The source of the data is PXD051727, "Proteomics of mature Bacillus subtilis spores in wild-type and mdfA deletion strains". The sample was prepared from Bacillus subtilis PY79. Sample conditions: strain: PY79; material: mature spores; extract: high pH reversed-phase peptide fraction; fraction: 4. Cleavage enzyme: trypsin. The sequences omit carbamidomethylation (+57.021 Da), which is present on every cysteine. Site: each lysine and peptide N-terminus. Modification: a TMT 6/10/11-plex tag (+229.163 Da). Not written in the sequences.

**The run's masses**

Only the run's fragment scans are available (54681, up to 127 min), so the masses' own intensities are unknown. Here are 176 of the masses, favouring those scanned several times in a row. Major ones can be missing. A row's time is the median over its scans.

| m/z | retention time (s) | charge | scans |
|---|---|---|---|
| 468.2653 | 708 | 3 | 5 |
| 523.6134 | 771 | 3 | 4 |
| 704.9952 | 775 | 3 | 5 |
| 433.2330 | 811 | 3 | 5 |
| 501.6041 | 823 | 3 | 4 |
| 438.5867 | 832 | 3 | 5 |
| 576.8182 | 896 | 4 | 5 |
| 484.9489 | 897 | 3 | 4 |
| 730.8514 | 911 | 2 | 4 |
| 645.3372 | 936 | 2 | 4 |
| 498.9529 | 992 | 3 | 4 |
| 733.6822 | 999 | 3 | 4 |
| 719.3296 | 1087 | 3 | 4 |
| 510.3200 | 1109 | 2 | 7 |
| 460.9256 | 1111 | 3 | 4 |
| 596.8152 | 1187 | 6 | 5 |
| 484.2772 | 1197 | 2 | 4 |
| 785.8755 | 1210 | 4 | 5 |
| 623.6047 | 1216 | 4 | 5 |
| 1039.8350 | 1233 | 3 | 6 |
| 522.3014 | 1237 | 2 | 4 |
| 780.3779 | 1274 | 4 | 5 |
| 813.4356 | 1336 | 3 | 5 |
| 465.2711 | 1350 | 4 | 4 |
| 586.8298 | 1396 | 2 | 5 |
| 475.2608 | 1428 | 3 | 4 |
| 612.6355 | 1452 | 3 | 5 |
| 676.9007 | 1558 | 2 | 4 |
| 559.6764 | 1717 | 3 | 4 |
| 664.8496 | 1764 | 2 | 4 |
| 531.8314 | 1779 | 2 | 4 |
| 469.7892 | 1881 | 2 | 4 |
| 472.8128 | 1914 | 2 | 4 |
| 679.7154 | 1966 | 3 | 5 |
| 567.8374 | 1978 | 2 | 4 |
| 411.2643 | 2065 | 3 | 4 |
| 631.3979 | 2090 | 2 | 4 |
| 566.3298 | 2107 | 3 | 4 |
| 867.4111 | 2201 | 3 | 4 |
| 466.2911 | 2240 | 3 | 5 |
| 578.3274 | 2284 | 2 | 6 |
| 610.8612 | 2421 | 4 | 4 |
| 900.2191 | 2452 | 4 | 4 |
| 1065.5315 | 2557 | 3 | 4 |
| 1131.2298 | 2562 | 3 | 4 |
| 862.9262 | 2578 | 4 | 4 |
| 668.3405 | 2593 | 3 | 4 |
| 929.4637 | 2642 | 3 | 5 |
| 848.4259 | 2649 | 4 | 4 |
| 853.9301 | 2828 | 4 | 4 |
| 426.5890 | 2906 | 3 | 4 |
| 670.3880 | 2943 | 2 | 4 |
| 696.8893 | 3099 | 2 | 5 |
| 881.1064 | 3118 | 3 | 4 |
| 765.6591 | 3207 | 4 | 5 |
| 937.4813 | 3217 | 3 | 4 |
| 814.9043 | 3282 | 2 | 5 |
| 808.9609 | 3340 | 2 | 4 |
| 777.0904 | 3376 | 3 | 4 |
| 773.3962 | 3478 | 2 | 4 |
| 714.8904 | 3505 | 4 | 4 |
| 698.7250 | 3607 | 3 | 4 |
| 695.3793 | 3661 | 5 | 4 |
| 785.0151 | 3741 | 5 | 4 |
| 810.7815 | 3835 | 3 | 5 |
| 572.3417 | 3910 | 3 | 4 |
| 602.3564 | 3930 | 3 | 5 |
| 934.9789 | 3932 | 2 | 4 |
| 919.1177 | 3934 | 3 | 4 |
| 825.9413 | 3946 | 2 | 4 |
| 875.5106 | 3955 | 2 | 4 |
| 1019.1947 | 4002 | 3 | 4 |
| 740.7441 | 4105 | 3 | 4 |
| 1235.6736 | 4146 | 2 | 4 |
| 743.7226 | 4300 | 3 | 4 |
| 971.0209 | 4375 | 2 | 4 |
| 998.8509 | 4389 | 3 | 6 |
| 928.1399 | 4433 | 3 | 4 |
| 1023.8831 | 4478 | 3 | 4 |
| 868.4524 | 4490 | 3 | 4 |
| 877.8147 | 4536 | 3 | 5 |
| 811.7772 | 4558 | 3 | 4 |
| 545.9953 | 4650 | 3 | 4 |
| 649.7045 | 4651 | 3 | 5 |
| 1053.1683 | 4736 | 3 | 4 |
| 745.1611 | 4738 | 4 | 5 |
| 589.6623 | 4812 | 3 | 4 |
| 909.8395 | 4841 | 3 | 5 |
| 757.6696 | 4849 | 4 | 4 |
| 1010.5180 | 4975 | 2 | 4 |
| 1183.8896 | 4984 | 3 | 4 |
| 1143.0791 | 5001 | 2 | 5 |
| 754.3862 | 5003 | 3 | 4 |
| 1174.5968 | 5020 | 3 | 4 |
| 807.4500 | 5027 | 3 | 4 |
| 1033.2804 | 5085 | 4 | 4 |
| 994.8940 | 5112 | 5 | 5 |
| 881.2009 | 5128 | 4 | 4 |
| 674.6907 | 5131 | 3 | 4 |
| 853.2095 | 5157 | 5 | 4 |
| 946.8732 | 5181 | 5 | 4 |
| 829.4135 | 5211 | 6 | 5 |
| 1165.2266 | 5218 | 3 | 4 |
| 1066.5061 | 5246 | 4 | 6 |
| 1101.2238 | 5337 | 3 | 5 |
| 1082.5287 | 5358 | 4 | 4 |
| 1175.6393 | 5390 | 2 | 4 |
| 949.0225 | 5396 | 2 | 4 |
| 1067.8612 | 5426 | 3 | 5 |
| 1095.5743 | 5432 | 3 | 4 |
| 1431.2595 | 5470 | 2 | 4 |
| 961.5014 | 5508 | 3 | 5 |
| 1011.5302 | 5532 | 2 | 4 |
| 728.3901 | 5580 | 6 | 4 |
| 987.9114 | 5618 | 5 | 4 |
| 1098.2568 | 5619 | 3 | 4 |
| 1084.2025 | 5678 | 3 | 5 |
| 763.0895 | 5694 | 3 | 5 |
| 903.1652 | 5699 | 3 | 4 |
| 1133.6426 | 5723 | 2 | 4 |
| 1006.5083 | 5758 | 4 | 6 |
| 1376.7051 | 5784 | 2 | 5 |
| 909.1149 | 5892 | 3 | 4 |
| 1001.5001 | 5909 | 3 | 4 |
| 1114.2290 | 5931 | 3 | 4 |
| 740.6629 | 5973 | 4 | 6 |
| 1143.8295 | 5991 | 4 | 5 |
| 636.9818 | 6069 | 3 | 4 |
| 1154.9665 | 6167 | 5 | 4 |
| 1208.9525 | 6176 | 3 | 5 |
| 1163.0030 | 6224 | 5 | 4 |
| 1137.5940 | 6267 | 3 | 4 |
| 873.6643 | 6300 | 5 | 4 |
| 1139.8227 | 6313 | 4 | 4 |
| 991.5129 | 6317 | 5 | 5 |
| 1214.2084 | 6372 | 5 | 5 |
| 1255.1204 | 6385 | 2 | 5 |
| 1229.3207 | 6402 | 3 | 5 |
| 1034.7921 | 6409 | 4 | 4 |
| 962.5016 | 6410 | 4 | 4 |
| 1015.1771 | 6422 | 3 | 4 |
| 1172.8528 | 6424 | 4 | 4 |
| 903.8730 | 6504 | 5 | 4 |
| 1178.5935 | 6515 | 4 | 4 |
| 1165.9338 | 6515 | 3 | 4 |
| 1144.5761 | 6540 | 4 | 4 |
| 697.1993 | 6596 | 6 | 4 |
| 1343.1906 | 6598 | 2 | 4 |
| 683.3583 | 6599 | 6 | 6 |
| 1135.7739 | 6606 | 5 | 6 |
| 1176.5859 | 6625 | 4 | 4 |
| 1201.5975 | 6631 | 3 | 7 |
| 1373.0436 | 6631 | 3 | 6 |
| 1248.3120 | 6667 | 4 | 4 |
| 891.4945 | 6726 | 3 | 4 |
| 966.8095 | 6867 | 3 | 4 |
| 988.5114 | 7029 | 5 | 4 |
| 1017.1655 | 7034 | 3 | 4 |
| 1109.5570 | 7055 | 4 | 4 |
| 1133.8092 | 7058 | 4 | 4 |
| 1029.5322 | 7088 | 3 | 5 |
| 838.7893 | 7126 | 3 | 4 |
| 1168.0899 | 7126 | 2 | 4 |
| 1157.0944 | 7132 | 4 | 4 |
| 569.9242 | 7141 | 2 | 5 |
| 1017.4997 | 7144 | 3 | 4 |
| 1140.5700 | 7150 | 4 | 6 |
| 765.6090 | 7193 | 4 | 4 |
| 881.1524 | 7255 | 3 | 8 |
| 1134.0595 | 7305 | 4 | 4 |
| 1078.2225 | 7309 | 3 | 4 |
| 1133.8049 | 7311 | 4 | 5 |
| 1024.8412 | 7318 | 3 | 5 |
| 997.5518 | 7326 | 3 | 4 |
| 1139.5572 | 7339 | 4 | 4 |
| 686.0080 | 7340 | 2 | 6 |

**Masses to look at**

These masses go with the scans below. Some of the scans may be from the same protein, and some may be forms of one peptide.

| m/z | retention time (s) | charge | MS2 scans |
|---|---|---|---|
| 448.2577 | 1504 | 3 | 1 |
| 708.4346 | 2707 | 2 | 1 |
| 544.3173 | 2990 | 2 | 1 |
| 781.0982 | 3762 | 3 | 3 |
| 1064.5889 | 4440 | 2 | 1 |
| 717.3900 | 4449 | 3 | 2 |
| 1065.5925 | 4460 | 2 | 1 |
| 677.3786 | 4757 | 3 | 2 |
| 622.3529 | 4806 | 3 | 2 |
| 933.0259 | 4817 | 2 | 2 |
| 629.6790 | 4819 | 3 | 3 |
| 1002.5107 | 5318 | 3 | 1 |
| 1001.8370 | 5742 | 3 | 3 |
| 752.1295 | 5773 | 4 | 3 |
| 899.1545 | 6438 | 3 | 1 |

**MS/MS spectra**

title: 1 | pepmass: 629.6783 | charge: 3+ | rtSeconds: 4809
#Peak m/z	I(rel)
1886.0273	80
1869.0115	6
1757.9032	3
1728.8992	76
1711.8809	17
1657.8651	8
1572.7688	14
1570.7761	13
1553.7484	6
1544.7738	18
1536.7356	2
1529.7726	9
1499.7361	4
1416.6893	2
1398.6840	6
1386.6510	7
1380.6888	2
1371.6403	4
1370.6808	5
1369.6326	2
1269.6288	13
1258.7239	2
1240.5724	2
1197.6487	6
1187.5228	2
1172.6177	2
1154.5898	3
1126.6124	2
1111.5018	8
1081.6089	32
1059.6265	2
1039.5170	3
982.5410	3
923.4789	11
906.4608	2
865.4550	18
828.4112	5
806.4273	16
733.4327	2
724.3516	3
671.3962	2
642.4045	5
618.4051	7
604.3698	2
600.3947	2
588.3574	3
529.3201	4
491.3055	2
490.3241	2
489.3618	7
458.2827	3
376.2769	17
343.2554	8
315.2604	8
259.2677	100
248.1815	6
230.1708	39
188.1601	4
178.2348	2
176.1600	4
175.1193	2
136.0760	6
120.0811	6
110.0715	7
Top candidate: IFNSDVLNDELK with a sodium ion in place of a proton (+21.982 Da); the site is not settled
Conf.: fairly high, 90%
Fragment annotation:
120.0811 immonium F
230.1708 intact tag
315.2604 a_1
343.2554 b_1
376.2769 y_1
489.3618 y_2
490.3241 b_2
600.3947 y_3-H2O
604.3698 b_3
618.4051 y_3
733.4327 y_4
828.4112 b_5
1059.6265 y_7
1269.6288 b_9
1370.6808 a_10
1380.6888 y_10-NH3
1398.6840 b_10
1544.7738 y_11

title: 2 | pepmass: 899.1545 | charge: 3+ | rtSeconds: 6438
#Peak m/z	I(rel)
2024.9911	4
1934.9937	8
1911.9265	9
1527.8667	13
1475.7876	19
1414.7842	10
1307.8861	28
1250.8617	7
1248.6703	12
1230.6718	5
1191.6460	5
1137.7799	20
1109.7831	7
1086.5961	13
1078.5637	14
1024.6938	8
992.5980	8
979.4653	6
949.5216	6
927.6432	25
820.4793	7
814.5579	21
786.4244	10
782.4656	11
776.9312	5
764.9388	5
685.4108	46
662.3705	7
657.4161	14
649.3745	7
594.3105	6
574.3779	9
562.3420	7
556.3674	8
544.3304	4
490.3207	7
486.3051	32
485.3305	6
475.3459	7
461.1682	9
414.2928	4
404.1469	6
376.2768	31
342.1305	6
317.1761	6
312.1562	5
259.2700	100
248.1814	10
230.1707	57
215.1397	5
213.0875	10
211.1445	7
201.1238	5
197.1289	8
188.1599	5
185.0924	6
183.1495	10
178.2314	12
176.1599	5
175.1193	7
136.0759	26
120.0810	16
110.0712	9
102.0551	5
Top candidate: ALAAEPPLILM[Oxidation]DEPFGALDPITR
Conf.: fairly high, 90%
Fragment annotation:
102.0551 immonium E
120.0810 immonium F
175.1193 y_1
230.1707 intact tag
414.2928 b_2
485.3305 b_3
486.3051 y_4
556.3674 b_4
685.4108 b_5
782.4656 b_6
992.5980 b_8
1086.5961 y_10
Likely interfering peptide: NLSLYEELGILETTELSGEK (3+), giving y_1 376.2768, b_3 544.3304, y_3 562.3420, y_4 649.3745, b_4 657.4161, b_5 820.4793, b_6 949.5216, b_7 1078.5637, b_8 1191.6460, b_9 1248.6703

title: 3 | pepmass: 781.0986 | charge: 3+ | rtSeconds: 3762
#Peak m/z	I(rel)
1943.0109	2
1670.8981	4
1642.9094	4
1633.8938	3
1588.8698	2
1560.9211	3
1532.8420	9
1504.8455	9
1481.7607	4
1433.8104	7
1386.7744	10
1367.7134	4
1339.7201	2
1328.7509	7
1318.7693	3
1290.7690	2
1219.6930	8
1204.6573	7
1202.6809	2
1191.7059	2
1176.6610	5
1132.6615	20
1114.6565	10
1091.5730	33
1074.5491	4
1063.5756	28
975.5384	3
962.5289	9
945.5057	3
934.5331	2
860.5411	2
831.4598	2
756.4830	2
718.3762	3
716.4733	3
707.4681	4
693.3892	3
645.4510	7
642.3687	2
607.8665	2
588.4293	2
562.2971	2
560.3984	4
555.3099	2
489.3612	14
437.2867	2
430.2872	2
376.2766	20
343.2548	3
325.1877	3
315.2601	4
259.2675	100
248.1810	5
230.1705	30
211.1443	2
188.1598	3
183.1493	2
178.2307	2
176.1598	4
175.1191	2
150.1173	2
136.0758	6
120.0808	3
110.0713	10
Top candidate: GREYLNEIYNSQGVLK
Conf.: high, 99%
Fragment annotation:
136.0758 immonium Y
230.1705 intact tag
376.2766 y_1
489.3612 y_2
555.3099 b_3-NH3
562.2971 int REYL
588.4293 y_3
645.4510 y_4
718.3762 b_4-NH3
756.4830 y_5-NH3
831.4598 b_5-NH3
860.5411 y_6
934.5331 a_6
945.5057 b_6-NH3
962.5289 b_6
1063.5756 a_7
1074.5491 b_7-NH3
1091.5730 b_7
1176.6610 a_8
1204.6573 b_8
1339.7201 a_9
1367.7134 b_9
1481.7607 b_10

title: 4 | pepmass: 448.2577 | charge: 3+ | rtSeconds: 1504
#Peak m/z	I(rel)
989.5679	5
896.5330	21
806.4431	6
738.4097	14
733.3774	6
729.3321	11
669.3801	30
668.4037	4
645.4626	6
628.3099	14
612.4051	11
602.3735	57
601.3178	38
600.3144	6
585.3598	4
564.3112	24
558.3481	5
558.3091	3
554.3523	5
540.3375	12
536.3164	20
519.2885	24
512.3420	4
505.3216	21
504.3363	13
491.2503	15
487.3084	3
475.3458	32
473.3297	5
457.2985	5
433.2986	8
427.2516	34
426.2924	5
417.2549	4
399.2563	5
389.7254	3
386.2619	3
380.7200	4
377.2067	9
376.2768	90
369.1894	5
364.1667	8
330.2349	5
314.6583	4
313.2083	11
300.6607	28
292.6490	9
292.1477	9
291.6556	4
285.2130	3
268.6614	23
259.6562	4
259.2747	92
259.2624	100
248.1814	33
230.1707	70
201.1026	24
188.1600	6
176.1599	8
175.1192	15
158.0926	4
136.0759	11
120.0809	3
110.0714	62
Top candidate: M[Oxidation]NHLPEK
Conf.: high, 99%
Fragment annotation:
110.0714 immonium H
230.1707 intact tag
314.6583 b_3^2+
376.2768 y_1
377.2067 b_1
427.2516 b_2-CH4SO
487.3084 y_2-H2O
491.2503 b_2
505.3216 y_2
564.3112 b_3-CH4SO
600.3144 a_3
602.3735 y_3
628.3099 b_3

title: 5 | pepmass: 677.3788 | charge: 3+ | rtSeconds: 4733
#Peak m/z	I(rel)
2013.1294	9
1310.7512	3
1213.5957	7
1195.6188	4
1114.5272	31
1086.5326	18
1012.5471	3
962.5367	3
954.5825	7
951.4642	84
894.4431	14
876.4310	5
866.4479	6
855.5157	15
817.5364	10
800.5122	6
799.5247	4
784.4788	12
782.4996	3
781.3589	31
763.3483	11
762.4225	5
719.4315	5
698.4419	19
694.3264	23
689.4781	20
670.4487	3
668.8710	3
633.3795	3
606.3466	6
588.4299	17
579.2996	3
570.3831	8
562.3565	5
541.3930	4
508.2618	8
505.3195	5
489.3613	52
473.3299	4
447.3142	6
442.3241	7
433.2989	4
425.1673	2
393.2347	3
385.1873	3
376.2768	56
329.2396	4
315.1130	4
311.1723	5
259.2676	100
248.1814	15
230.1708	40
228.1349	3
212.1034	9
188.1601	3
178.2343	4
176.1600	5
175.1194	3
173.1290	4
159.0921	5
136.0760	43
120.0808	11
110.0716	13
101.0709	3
Top candidate: YN[Deamidated]ADSLGYVQTVLK
Conf.: high, 99%
Fragment annotation:
101.0709 immonium Q
136.0760 immonium Y
228.1349 int VQ
230.1708 intact tag
376.2768 y_1
393.2347 b_1
489.3613 y_2
508.2618 b_2
579.2996 b_3
588.4299 y_3
689.4781 y_4
694.3264 b_4
763.3483 b_5-H2O
781.3589 b_5
799.5247 y_5-H2O
800.5122 y_5-NH3
817.5364 y_5
866.4479 a_6
876.4310 b_6-H2O
894.4431 b_6
951.4642 b_7
1086.5326 a_8
1114.5272 b_8
1213.5957 b_9

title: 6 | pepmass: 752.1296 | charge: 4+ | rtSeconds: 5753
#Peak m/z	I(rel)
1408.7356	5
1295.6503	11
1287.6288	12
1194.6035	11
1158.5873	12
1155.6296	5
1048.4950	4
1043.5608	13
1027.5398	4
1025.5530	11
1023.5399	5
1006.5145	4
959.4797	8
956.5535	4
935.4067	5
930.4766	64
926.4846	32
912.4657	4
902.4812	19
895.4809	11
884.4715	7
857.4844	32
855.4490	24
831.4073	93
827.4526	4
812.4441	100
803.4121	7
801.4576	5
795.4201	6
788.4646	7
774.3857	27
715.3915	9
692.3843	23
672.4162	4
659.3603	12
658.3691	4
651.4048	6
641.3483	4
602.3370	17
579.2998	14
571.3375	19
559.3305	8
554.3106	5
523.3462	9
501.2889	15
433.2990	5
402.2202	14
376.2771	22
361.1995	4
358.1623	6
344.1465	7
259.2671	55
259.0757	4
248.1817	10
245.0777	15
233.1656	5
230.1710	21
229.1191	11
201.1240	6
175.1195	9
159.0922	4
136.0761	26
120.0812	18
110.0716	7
Top candidate: GDVTGDGVIDEVFLTGNQM[Oxidation]PGSPLWR
Conf.: high, 99%
Fragment annotation:
120.0812 immonium F
159.0922 immonium W
175.1195 y_1
201.1240 int VT
229.1191 int ID
230.1710 intact tag
245.0777 int DE
344.1465 int DEV
358.1623 int IDE
361.1995 y_2
402.2202 b_2
501.2889 b_3
554.3106 y_4-NH3
571.3375 y_4
602.3370 b_4
641.3483 b_5-H2O
658.3691 y_5
659.3603 b_5
715.3915 y_6
774.3857 b_6
795.4201 y_7-NH3
803.4121 a_7
812.4441 y_7
831.4073 b_7
895.4809 y_8-CH4SO
902.4812 a_8
912.4657 b_8-H2O
930.4766 b_8
959.4797 y_8
1023.5399 y_9-CH4SO
1025.5530 b_9-H2O
1043.5608 b_9
1158.5873 b_10
1194.6035 y_11-CH4SO
1287.6288 b_11
1295.6503 y_12-CH4SO
1408.7356 y_13-CH4SO

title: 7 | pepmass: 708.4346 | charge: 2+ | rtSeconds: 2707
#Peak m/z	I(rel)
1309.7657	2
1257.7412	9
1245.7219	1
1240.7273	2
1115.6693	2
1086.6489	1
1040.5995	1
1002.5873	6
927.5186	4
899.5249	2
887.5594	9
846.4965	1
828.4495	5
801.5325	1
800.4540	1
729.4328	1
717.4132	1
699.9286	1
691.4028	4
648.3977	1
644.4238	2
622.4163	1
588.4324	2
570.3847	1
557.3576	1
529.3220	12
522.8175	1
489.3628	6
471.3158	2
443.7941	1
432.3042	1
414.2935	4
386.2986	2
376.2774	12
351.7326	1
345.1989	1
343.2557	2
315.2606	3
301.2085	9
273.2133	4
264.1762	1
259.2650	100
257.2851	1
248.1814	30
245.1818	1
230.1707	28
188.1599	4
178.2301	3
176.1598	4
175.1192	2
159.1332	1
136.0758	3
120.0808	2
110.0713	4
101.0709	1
Top candidate: AIDGNQVLK
Conf.: high, 99%
Fragment annotation:
101.0709 immonium Q
230.1707 intact tag
273.2133 a_1
301.2085 b_1
376.2774 y_1
386.2986 a_2
414.2935 b_2
489.3628 y_2
529.3220 b_3
588.4324 y_3
699.9286 prec-NH3^2+
800.4540 a_6
828.4495 b_6
887.5594 y_6
899.5249 a_7
927.5186 b_7
1002.5873 y_7
1040.5995 b_8
1115.6693 y_8

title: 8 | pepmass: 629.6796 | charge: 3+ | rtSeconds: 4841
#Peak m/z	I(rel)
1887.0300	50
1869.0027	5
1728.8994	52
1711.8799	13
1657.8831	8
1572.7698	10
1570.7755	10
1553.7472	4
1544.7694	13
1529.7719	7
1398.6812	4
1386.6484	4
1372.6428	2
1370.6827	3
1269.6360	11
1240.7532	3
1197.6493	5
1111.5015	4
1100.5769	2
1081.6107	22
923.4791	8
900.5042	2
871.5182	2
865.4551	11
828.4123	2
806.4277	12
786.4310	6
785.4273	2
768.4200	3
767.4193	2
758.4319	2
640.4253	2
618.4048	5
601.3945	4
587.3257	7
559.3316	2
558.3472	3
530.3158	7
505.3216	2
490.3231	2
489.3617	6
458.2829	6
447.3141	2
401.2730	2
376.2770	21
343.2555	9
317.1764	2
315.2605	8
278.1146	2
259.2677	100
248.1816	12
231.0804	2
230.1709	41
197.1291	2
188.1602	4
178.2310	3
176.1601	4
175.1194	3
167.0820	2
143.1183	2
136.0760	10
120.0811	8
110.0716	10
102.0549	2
Same precursor as scan 1. A modification may sit on another residue here, which would move the fragments between the two sites. Shared peaks include scan 1's b_1, b_2, b_9, b_10, y_1, y_2, y_3 and y_11.
Top candidate: IFNSDVLNDELK with a sodium ion in place of a proton (+21.982 Da); the site is not settled
Conf.: fairly high, 90%
Fragment annotation:
102.0549 immonium E
120.0811 immonium F
230.1709 intact tag
315.2605 a_1
343.2555 b_1
376.2770 y_1
489.3617 y_2
490.3231 b_2
618.4048 y_3
806.4277 b_5
1081.6107 y_7
1269.6360 b_9
1370.6827 a_10
1398.6812 b_10
1544.7694 y_11
1887.0300 prec

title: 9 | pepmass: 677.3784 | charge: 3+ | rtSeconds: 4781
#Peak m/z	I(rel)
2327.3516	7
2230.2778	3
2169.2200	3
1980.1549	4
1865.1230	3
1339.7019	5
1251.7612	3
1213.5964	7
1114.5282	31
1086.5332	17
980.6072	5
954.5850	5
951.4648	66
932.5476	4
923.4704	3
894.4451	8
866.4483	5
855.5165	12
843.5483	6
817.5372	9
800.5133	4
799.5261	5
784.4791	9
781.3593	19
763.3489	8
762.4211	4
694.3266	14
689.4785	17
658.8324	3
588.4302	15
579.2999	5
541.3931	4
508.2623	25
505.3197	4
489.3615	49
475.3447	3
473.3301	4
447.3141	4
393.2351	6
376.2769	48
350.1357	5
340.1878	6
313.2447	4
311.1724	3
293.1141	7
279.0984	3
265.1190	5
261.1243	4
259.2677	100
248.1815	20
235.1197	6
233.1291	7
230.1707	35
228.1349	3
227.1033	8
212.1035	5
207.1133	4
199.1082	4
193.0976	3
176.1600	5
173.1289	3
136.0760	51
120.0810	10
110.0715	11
Same precursor as scan 5. Recurring here: that scan's b_7, b_8, b_9, y_1, y_2, y_3, y_4 and y_5.
Top candidate: YN[Deamidated]ADSLGYVQTVLK
Conf.: high, 99%
Fragment annotation:
136.0760 immonium Y
228.1349 int VQ
230.1707 intact tag
376.2769 y_1
393.2351 b_1
489.3615 y_2
508.2623 b_2
579.2999 b_3
588.4302 y_3
689.4785 y_4
694.3266 b_4
763.3489 b_5-H2O
781.3593 b_5
799.5261 y_5-H2O
800.5133 y_5-NH3
817.5372 y_5
866.4483 a_6
894.4451 b_6
923.4704 a_7
951.4648 b_7
1086.5332 a_8
1114.5282 b_8
1213.5964 b_9

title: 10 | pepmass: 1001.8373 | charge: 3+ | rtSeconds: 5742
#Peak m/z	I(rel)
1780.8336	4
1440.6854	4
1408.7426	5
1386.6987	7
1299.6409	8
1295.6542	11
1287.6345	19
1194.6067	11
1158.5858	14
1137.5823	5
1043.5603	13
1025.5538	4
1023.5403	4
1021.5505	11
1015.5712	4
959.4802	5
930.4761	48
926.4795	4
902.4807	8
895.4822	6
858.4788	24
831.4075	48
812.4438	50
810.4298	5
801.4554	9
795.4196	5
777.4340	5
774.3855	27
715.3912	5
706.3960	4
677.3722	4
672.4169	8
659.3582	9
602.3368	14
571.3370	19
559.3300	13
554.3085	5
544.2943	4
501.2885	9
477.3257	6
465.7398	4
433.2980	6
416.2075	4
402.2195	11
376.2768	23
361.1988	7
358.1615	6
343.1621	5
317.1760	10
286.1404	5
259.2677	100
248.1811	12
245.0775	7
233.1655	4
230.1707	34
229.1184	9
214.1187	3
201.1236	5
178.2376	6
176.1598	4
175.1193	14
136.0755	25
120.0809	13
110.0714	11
Top candidate: GDVTGDGIIDEVFLTGNQMPGSPLWR
Conf.: fairly high, 90%
Fragment annotation:
120.0809 immonium F
175.1193 y_1
230.1707 intact tag
286.1404 int DGI
343.1621 int GDGI
358.1615 int IDE
361.1988 y_2
402.2195 b_2
501.2885 b_3
554.3085 y_4-NH3
571.3370 y_4
602.3368 b_4
659.3582 b_5
715.3912 y_6
774.3855 b_6
795.4196 y_7-NH3
812.4438 y_7
831.4075 b_7
926.4795 b_8-H2O
Likely interfering peptide: TVEIEGYYDINVWYSYADNTK (3+), giving y_1 376.2768, y_2 477.3257, b_3 559.3300, b_4 672.4169, y_4 706.3960, y_5 777.4340, b_5 801.4554, b_6 858.4788, b_7 1021.5505, b_9 1299.6409

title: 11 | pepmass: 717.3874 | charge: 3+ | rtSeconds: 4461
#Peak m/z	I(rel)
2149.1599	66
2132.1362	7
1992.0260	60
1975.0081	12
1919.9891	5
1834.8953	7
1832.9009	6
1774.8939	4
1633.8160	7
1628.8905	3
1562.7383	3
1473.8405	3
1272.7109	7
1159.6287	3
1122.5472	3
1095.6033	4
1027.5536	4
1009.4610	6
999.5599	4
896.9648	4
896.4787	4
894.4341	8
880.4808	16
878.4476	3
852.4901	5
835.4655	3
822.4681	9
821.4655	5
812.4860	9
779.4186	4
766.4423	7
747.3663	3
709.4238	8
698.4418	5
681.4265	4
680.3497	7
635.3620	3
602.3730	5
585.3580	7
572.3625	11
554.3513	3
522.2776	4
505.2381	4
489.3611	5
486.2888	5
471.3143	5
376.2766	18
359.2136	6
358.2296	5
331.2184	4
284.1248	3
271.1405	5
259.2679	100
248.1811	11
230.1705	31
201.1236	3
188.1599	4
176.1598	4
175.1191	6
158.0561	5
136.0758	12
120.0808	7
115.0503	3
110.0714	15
Top candidate: no reliable match

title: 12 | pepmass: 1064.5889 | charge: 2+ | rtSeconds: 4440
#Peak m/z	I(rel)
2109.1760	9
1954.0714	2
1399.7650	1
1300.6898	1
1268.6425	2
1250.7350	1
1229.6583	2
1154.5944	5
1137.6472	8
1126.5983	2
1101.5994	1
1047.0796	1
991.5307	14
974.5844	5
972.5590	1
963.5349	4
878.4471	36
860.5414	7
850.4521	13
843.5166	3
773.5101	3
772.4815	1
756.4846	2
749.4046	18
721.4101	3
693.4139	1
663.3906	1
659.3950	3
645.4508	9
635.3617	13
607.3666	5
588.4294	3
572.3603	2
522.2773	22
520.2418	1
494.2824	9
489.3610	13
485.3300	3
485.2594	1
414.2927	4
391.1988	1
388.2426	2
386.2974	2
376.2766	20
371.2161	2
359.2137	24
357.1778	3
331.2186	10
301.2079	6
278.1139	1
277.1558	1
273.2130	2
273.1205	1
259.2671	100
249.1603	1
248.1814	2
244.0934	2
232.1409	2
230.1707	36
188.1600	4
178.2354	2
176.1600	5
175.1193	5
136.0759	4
Relative to scan 3, this peptide measures about 213.11 Da lighter. Recurring here: that scan's y_1, y_2, y_3, y_4 and y_6. Moved by the same mass: that scan's b_6 to 749.4046 (b_4 here), b_7 to 878.4471 (b_5 here), b_8 to 991.5307 (b_6 here), b_9 to 1154.5944 (b_7 here), b_10 to 1268.6425 (b_8 here).
Top candidate: EYLNEIYNSQGVLK
Conf.: high, 99%
Fragment annotation:
136.0759 immonium Y
230.1707 intact tag
244.0934 int NE
249.1603 int YL-CO
273.1205 int SQG
277.1558 int YL
278.1139 int YN
331.2186 a_1
357.1778 int LNE
359.2137 b_1
376.2766 y_1
391.1988 int YLN
489.3610 y_2
494.2824 a_2
520.2418 int YLNE
522.2773 b_2
588.4294 y_3
607.3666 a_3
635.3617 b_3
645.4508 y_4
721.4101 a_4
749.4046 b_4
756.4846 y_5-NH3
773.5101 y_5
843.5166 y_6-NH3
850.4521 a_5
860.5414 y_6
878.4471 b_5
963.5349 a_6
974.5844 y_7
991.5307 b_6
1126.5983 a_7
1137.6472 y_8
1154.5944 b_7
1250.7350 y_9
1268.6425 b_8

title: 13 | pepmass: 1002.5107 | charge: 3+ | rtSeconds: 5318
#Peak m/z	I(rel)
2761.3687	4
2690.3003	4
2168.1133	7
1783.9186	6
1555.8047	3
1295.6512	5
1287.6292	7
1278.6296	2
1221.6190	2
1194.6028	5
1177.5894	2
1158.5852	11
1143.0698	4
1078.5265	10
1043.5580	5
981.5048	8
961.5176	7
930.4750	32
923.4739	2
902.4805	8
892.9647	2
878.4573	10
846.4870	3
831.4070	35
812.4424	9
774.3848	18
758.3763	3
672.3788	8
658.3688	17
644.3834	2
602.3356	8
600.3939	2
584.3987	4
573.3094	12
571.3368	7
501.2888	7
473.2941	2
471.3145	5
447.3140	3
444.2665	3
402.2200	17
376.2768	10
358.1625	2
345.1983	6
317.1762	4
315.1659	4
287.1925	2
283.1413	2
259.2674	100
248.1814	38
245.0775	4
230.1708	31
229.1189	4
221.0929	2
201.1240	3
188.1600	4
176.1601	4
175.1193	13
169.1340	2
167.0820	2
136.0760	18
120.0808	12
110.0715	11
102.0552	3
The same neutral mass as scan 6, at another charge, but 7 min earlier. Shared peaks include that scan's b_8, b_9, b_10, b_11, y_1, y_4, y_5 and y_7.
Top candidate: GDVTGDGVIDEVFLTGNQM[Oxidation]PGSPLWR
Conf.: fairly high, 90%
Fragment annotation:
102.0552 immonium E
120.0808 immonium F
175.1193 y_1
230.1708 intact tag
287.1925 b_1
358.1625 int IDE
402.2200 b_2
473.2941 a_3
501.2888 b_3
571.3368 y_4
602.3356 b_4
658.3688 y_5
774.3848 b_6
812.4424 y_7
831.4070 b_7
902.4805 a_8
930.4750 b_8
1043.5580 b_9
1158.5852 b_10
1194.6028 y_11-CH4SO
1287.6292 b_11
1295.6512 y_12-CH4SO
1555.8047 y_14-CH4SO
1783.9186 y_16-CH4SO
2168.1133 y_20-CH4SO

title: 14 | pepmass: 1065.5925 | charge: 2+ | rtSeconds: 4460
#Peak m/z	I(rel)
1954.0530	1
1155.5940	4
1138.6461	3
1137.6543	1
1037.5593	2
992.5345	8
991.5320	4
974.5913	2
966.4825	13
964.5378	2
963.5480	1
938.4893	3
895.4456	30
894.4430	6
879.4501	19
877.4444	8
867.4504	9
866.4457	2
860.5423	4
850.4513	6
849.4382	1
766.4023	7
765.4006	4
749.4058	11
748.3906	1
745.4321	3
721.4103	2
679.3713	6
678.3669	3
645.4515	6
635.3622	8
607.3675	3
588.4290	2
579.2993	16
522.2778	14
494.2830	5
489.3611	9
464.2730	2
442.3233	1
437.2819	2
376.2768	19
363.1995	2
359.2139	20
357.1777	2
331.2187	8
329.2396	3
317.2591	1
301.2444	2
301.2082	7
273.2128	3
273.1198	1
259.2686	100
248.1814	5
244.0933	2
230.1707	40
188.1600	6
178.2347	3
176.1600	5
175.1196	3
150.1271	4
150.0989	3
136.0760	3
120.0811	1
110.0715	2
Top candidate: EYLNEIYNSQGVLK at M+2
Conf.: high, 99%
Fragment annotation:
136.0760 immonium Y
230.1707 intact tag
273.1198 int SQG
331.2187 a_1
357.1777 int LNE
359.2139 b_1
376.2768 y_1
489.3611 y_2
494.2830 a_2
522.2778 b_2
588.4290 y_3
607.3675 a_3
635.3622 b_3
645.4515 y_4
721.4103 a_4
749.4058 b_4
860.5423 y_6
974.5913 y_7
991.5320 b_6
992.5345 b_6 isotope
1137.6543 y_8

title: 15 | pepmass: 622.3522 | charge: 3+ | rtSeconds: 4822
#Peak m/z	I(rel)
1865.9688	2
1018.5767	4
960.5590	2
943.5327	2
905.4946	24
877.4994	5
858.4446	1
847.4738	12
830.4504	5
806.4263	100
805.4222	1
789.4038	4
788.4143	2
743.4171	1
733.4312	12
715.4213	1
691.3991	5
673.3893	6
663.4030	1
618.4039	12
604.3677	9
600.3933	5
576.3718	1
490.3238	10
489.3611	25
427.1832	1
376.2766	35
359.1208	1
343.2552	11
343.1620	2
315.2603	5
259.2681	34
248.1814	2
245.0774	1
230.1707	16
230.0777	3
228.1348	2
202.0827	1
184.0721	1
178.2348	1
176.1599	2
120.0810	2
Against scan 1, the neutral mass is about 21.98 Da lighter. Recurring here: scan 1's b_1, b_2, b_3, y_1, y_2, y_3 and y_4. Shifted by that mass: scan 1's b_5 to 806.4263.
Top candidate: IFNSDVLNDELK
Conf.: high, 99%
Fragment annotation:
120.0810 immonium F
184.0721 int NS-H2O
202.0827 int NS
228.1348 int LN
230.0777 int ND
230.1707 intact tag
245.0774 int DE
315.2603 a_1
343.1620 int LND
343.2552 b_1
359.1208 int NDE
376.2766 y_1
489.3611 y_2
490.3238 b_2
576.3718 a_3
600.3933 y_3-H2O
604.3677 b_3
618.4039 y_3
663.4030 a_4
673.3893 b_4-H2O
691.3991 b_4
715.4213 y_4-H2O
733.4312 y_4
788.4143 b_5-H2O
789.4038 b_5-NH3
806.4263 b_5
830.4504 y_5-NH3
847.4738 y_5
877.4994 a_6
905.4946 b_6
943.5327 y_6-NH3
960.5590 y_6
1018.5767 b_7

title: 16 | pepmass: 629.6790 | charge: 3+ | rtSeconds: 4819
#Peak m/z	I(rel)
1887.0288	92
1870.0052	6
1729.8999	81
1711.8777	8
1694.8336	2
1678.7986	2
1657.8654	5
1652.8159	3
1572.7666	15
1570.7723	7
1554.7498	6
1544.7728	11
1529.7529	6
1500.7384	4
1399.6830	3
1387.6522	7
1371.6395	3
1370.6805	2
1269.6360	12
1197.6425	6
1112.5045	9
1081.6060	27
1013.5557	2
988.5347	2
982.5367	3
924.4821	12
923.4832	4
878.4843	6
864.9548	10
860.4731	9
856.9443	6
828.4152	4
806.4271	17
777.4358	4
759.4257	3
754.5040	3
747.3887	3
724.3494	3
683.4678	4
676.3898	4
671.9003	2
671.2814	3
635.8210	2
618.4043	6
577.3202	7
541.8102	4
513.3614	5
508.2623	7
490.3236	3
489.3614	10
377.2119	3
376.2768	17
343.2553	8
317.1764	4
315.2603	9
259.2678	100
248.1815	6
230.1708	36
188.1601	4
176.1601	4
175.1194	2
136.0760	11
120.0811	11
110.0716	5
Same precursor as scan 8 and at about the same time. The peaks in common include scan 8's b_2, b_5, b_9, y_1, y_2, y_3, y_7 and y_11.
Top candidate: IFNSDVLNDELK, carrying a sodium ion in place of a proton (+21.982 Da) at an undetermined site
Conf.: fairly high, 90%
Fragment annotation:
120.0811 immonium F
230.1708 intact tag
315.2603 a_1
343.2553 b_1
376.2768 y_1
489.3614 y_2
490.3236 b_2
618.4043 y_3
806.4271 b_5
982.5367 y_6
1081.6060 y_7
1269.6360 b_9
1544.7728 y_11
1887.0288 prec

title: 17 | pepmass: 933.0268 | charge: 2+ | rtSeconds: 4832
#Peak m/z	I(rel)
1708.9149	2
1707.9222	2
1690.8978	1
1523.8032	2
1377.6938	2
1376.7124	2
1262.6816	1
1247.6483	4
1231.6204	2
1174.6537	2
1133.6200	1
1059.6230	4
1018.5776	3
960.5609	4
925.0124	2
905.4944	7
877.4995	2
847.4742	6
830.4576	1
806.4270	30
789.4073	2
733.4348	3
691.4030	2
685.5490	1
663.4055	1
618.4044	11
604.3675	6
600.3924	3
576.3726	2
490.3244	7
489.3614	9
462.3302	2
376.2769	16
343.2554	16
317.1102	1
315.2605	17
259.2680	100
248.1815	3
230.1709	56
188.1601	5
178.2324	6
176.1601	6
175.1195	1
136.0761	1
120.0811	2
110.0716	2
The same neutral mass as scan 15, at another charge and at about the same time. Shared peaks include that scan's b_6, b_7, y_1, y_2, y_3, y_4, y_5 and y_6.
Top candidate: IFNSDVLNDELK
Conf.: high, 99%
Fragment annotation:
120.0811 immonium F
230.1709 intact tag
315.2605 a_1
317.1102 int NSD
343.2554 b_1
376.2769 y_1
462.3302 a_2
489.3614 y_2
490.3244 b_2
576.3726 a_3
600.3924 y_3-H2O
604.3675 b_3
618.4044 y_3
663.4055 a_4
691.4030 b_4
733.4348 y_4
789.4073 b_5-NH3
806.4270 b_5
847.4742 y_5
877.4995 a_6
905.4944 b_6
960.5609 y_6
1018.5776 b_7
1059.6230 y_7
1174.6537 y_8
1247.6483 b_9

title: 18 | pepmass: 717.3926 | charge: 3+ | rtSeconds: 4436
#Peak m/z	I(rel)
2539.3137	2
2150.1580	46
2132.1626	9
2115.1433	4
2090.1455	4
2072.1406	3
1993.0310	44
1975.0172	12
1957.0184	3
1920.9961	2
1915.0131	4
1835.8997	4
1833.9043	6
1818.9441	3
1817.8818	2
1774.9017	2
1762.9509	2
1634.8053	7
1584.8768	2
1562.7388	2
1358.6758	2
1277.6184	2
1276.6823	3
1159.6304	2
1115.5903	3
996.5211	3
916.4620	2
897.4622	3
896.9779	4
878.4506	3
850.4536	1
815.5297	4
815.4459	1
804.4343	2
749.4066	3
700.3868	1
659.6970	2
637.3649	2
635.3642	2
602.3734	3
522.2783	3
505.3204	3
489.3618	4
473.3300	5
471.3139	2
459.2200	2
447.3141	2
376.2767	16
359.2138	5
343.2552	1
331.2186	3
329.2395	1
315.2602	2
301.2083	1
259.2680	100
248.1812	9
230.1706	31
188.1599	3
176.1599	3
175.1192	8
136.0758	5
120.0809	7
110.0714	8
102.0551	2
Top candidate: unknown

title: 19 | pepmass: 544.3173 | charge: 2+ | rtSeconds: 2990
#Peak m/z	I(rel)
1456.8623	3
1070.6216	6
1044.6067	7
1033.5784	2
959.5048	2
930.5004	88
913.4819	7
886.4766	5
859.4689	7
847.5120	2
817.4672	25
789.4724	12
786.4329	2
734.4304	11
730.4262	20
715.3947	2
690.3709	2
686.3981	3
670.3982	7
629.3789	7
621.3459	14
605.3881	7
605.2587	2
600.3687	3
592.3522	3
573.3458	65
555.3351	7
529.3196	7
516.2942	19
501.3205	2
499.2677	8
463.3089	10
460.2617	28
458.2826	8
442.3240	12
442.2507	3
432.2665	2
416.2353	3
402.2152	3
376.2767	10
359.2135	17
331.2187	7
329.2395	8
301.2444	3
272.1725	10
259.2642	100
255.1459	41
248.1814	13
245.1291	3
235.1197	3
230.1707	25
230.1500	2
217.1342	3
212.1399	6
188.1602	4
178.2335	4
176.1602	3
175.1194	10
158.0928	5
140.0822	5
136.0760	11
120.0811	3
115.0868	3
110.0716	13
Top candidate: unknown
Seems to contain ions of: EVYLLADHSK (3+), giving y_1 376.2767, b_2 458.2826, y_2 463.3089, y_3 600.3687, b_3 621.3459, y_4 715.3947, b_4 734.4304, y_5 786.4329, b_5 847.5120, b_7 1033.5784

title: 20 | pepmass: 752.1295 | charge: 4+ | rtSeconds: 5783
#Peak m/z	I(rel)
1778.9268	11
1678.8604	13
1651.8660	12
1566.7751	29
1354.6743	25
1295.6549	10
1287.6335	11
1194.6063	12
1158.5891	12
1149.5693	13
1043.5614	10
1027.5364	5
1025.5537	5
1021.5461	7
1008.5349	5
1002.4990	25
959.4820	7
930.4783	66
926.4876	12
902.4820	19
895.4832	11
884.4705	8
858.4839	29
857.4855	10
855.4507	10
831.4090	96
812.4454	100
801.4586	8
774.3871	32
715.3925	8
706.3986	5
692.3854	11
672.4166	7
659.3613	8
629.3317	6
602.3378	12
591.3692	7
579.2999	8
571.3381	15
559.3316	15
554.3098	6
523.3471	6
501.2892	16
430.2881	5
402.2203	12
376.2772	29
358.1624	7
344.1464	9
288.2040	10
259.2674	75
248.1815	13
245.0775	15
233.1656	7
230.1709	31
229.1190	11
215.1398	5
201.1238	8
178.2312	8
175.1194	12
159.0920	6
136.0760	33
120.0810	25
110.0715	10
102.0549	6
The same precursor as scan 6. The peaks in common include scan 6's b_9, b_10, b_11, y_1, y_4, y_6, y_7 and y_8.
Top candidate: GDVTGDGVIDEVFLTGNQM[Oxidation]PGSPLWR
Conf.: high, 99%
Fragment annotation:
102.0549 immonium E
120.0810 immonium F
159.0920 immonium W
175.1194 y_1
201.1238 int VT
215.1398 int LT
229.1190 int ID
230.1709 intact tag
245.0775 int DE
344.1464 int DEV
358.1624 int IDE
402.2203 b_2
501.2892 b_3
554.3098 y_4-NH3
571.3381 y_4
602.3378 b_4
659.3613 b_5
715.3925 y_6
774.3871 b_6
812.4454 y_7
831.4090 b_7
895.4832 y_8-CH4SO
902.4820 a_8
930.4783 b_8
959.4820 y_8
1002.4990 prec^3+
1025.5537 b_9-H2O
1043.5614 b_9
1158.5891 b_10
1194.6063 y_11-CH4SO
1287.6335 b_11
1295.6549 y_12-CH4SO

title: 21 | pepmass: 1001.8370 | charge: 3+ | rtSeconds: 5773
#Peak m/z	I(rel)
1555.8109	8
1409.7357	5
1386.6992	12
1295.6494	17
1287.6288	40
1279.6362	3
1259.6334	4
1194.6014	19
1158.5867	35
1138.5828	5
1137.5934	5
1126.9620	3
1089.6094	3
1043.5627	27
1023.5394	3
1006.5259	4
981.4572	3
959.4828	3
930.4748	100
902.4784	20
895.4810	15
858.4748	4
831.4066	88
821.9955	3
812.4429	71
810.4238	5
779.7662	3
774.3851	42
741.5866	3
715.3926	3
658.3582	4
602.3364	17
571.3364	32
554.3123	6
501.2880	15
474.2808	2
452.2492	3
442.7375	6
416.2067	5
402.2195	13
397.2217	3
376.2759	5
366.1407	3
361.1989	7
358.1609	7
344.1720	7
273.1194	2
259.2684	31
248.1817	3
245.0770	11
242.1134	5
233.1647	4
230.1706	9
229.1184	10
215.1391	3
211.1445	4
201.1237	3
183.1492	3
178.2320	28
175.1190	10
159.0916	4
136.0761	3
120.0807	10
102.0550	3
The same precursor as scan 10. Shared peaks include scan 10's b_4, b_6, b_7, y_1, y_2, y_4, y_6 and y_7.
Top candidate: GDVTGDGIIDEVFLTGNQMPGSPLWR
Conf.: fairly high, 90%
Fragment annotation:
102.0550 immonium E
120.0807 immonium F
159.0916 immonium W
175.1190 y_1
230.1706 intact tag
242.1134 int PGS
273.1194 int TGN
344.1720 y_2-NH3
358.1609 int IDE
361.1989 y_2
397.2217 int PLW
402.2195 b_2
452.2492 int PGSPL
474.2808 y_3
501.2880 b_3
554.3123 y_4-NH3
571.3364 y_4
602.3364 b_4
715.3926 y_6
774.3851 b_6
812.4429 y_7
831.4066 b_7

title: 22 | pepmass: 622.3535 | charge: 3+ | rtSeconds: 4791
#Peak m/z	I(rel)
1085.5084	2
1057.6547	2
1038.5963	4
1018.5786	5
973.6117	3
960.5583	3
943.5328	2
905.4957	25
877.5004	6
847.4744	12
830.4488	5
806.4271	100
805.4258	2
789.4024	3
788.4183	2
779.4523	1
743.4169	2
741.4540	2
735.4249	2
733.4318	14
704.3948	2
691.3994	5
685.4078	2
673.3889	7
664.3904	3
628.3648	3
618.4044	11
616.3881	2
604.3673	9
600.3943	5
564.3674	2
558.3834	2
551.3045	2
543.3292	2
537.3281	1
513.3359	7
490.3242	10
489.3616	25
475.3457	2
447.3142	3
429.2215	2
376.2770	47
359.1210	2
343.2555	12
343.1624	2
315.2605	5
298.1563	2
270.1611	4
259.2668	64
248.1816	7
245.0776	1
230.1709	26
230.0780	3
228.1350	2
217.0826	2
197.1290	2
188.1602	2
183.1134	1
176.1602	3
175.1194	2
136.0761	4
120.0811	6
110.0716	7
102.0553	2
Same neutral mass as scan 17, at another charge. Recurring here: scan 17's b_6, b_7, y_1, y_2, y_3, y_4, y_5 and y_6.
Top candidate: IFNSDVLNDELK
Conf.: high, 99%
Fragment annotation:
102.0553 immonium E
120.0811 immonium F
217.0826 int DE-CO
228.1350 int LN
230.0780 int ND
230.1709 intact tag
245.0776 int DE
315.2605 a_1
343.1624 int LND
343.2555 b_1
359.1210 int NDE
376.2770 y_1
489.3616 y_2
490.3242 b_2
600.3943 y_3-H2O
604.3673 b_3
618.4044 y_3
673.3889 b_4-H2O
691.3994 b_4
733.4318 y_4
788.4183 b_5-H2O
789.4024 b_5-NH3
806.4271 b_5
830.4488 y_5-NH3
847.4744 y_5
877.5004 a_6
905.4957 b_6
943.5328 y_6-NH3
960.5583 y_6
1018.5786 b_7

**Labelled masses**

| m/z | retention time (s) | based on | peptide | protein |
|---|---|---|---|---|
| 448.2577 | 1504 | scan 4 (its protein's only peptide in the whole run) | M[Oxidation]NHLPEK | ywqG (rests on one peptide) |
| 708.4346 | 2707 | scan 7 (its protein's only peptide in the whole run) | AIDGNQVLK | ytrB (rests on one peptide) |
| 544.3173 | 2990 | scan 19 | unlabelled | - |
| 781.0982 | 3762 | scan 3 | GREYLNEIYNSQGVLK | yybI |
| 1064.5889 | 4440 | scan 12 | EYLNEIYNSQGVLK | yybI |
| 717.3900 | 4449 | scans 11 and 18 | unlabelled | - |
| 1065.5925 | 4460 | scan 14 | EYLNEIYNSQGVLK at M+2 | yybI |
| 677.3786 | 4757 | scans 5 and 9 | YN[Deamidated]ADSLGYVQTVLK | yybI |
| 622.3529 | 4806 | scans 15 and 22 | IFNSDVLNDELK | yybI |
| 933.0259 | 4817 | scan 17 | IFNSDVLNDELK | yybI |
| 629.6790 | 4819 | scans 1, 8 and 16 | IFNSDVLNDELK with a sodium ion in place of a proton (+21.982 Da); the site is not settled | yybI |
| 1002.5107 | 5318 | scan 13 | GDVTGDGVIDEVFLTGNQM[Oxidation]PGSPLWR | yybI |
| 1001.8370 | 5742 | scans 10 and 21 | GDVTGDGIIDEVFLTGNQMPGSPLWR | a variant or close relative of yybI |
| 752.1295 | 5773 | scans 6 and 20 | GDVTGDGVIDEVFLTGNQM[Oxidation]PGSPLWR | yybI |
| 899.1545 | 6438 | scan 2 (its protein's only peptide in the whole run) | ALAAEPPLILM[Oxidation]DEPFGALDPITR | opuBA (or a close relative) (rests on one peptide) |

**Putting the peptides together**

- Scans 1, 3, 5, 6, 8, 9, 10, 12, 13, 14, 15, 16, 17, 20, 21 and 22: 6 peptides of Uncharacterized protein YybI (yybI, P37495) or of its close relatives.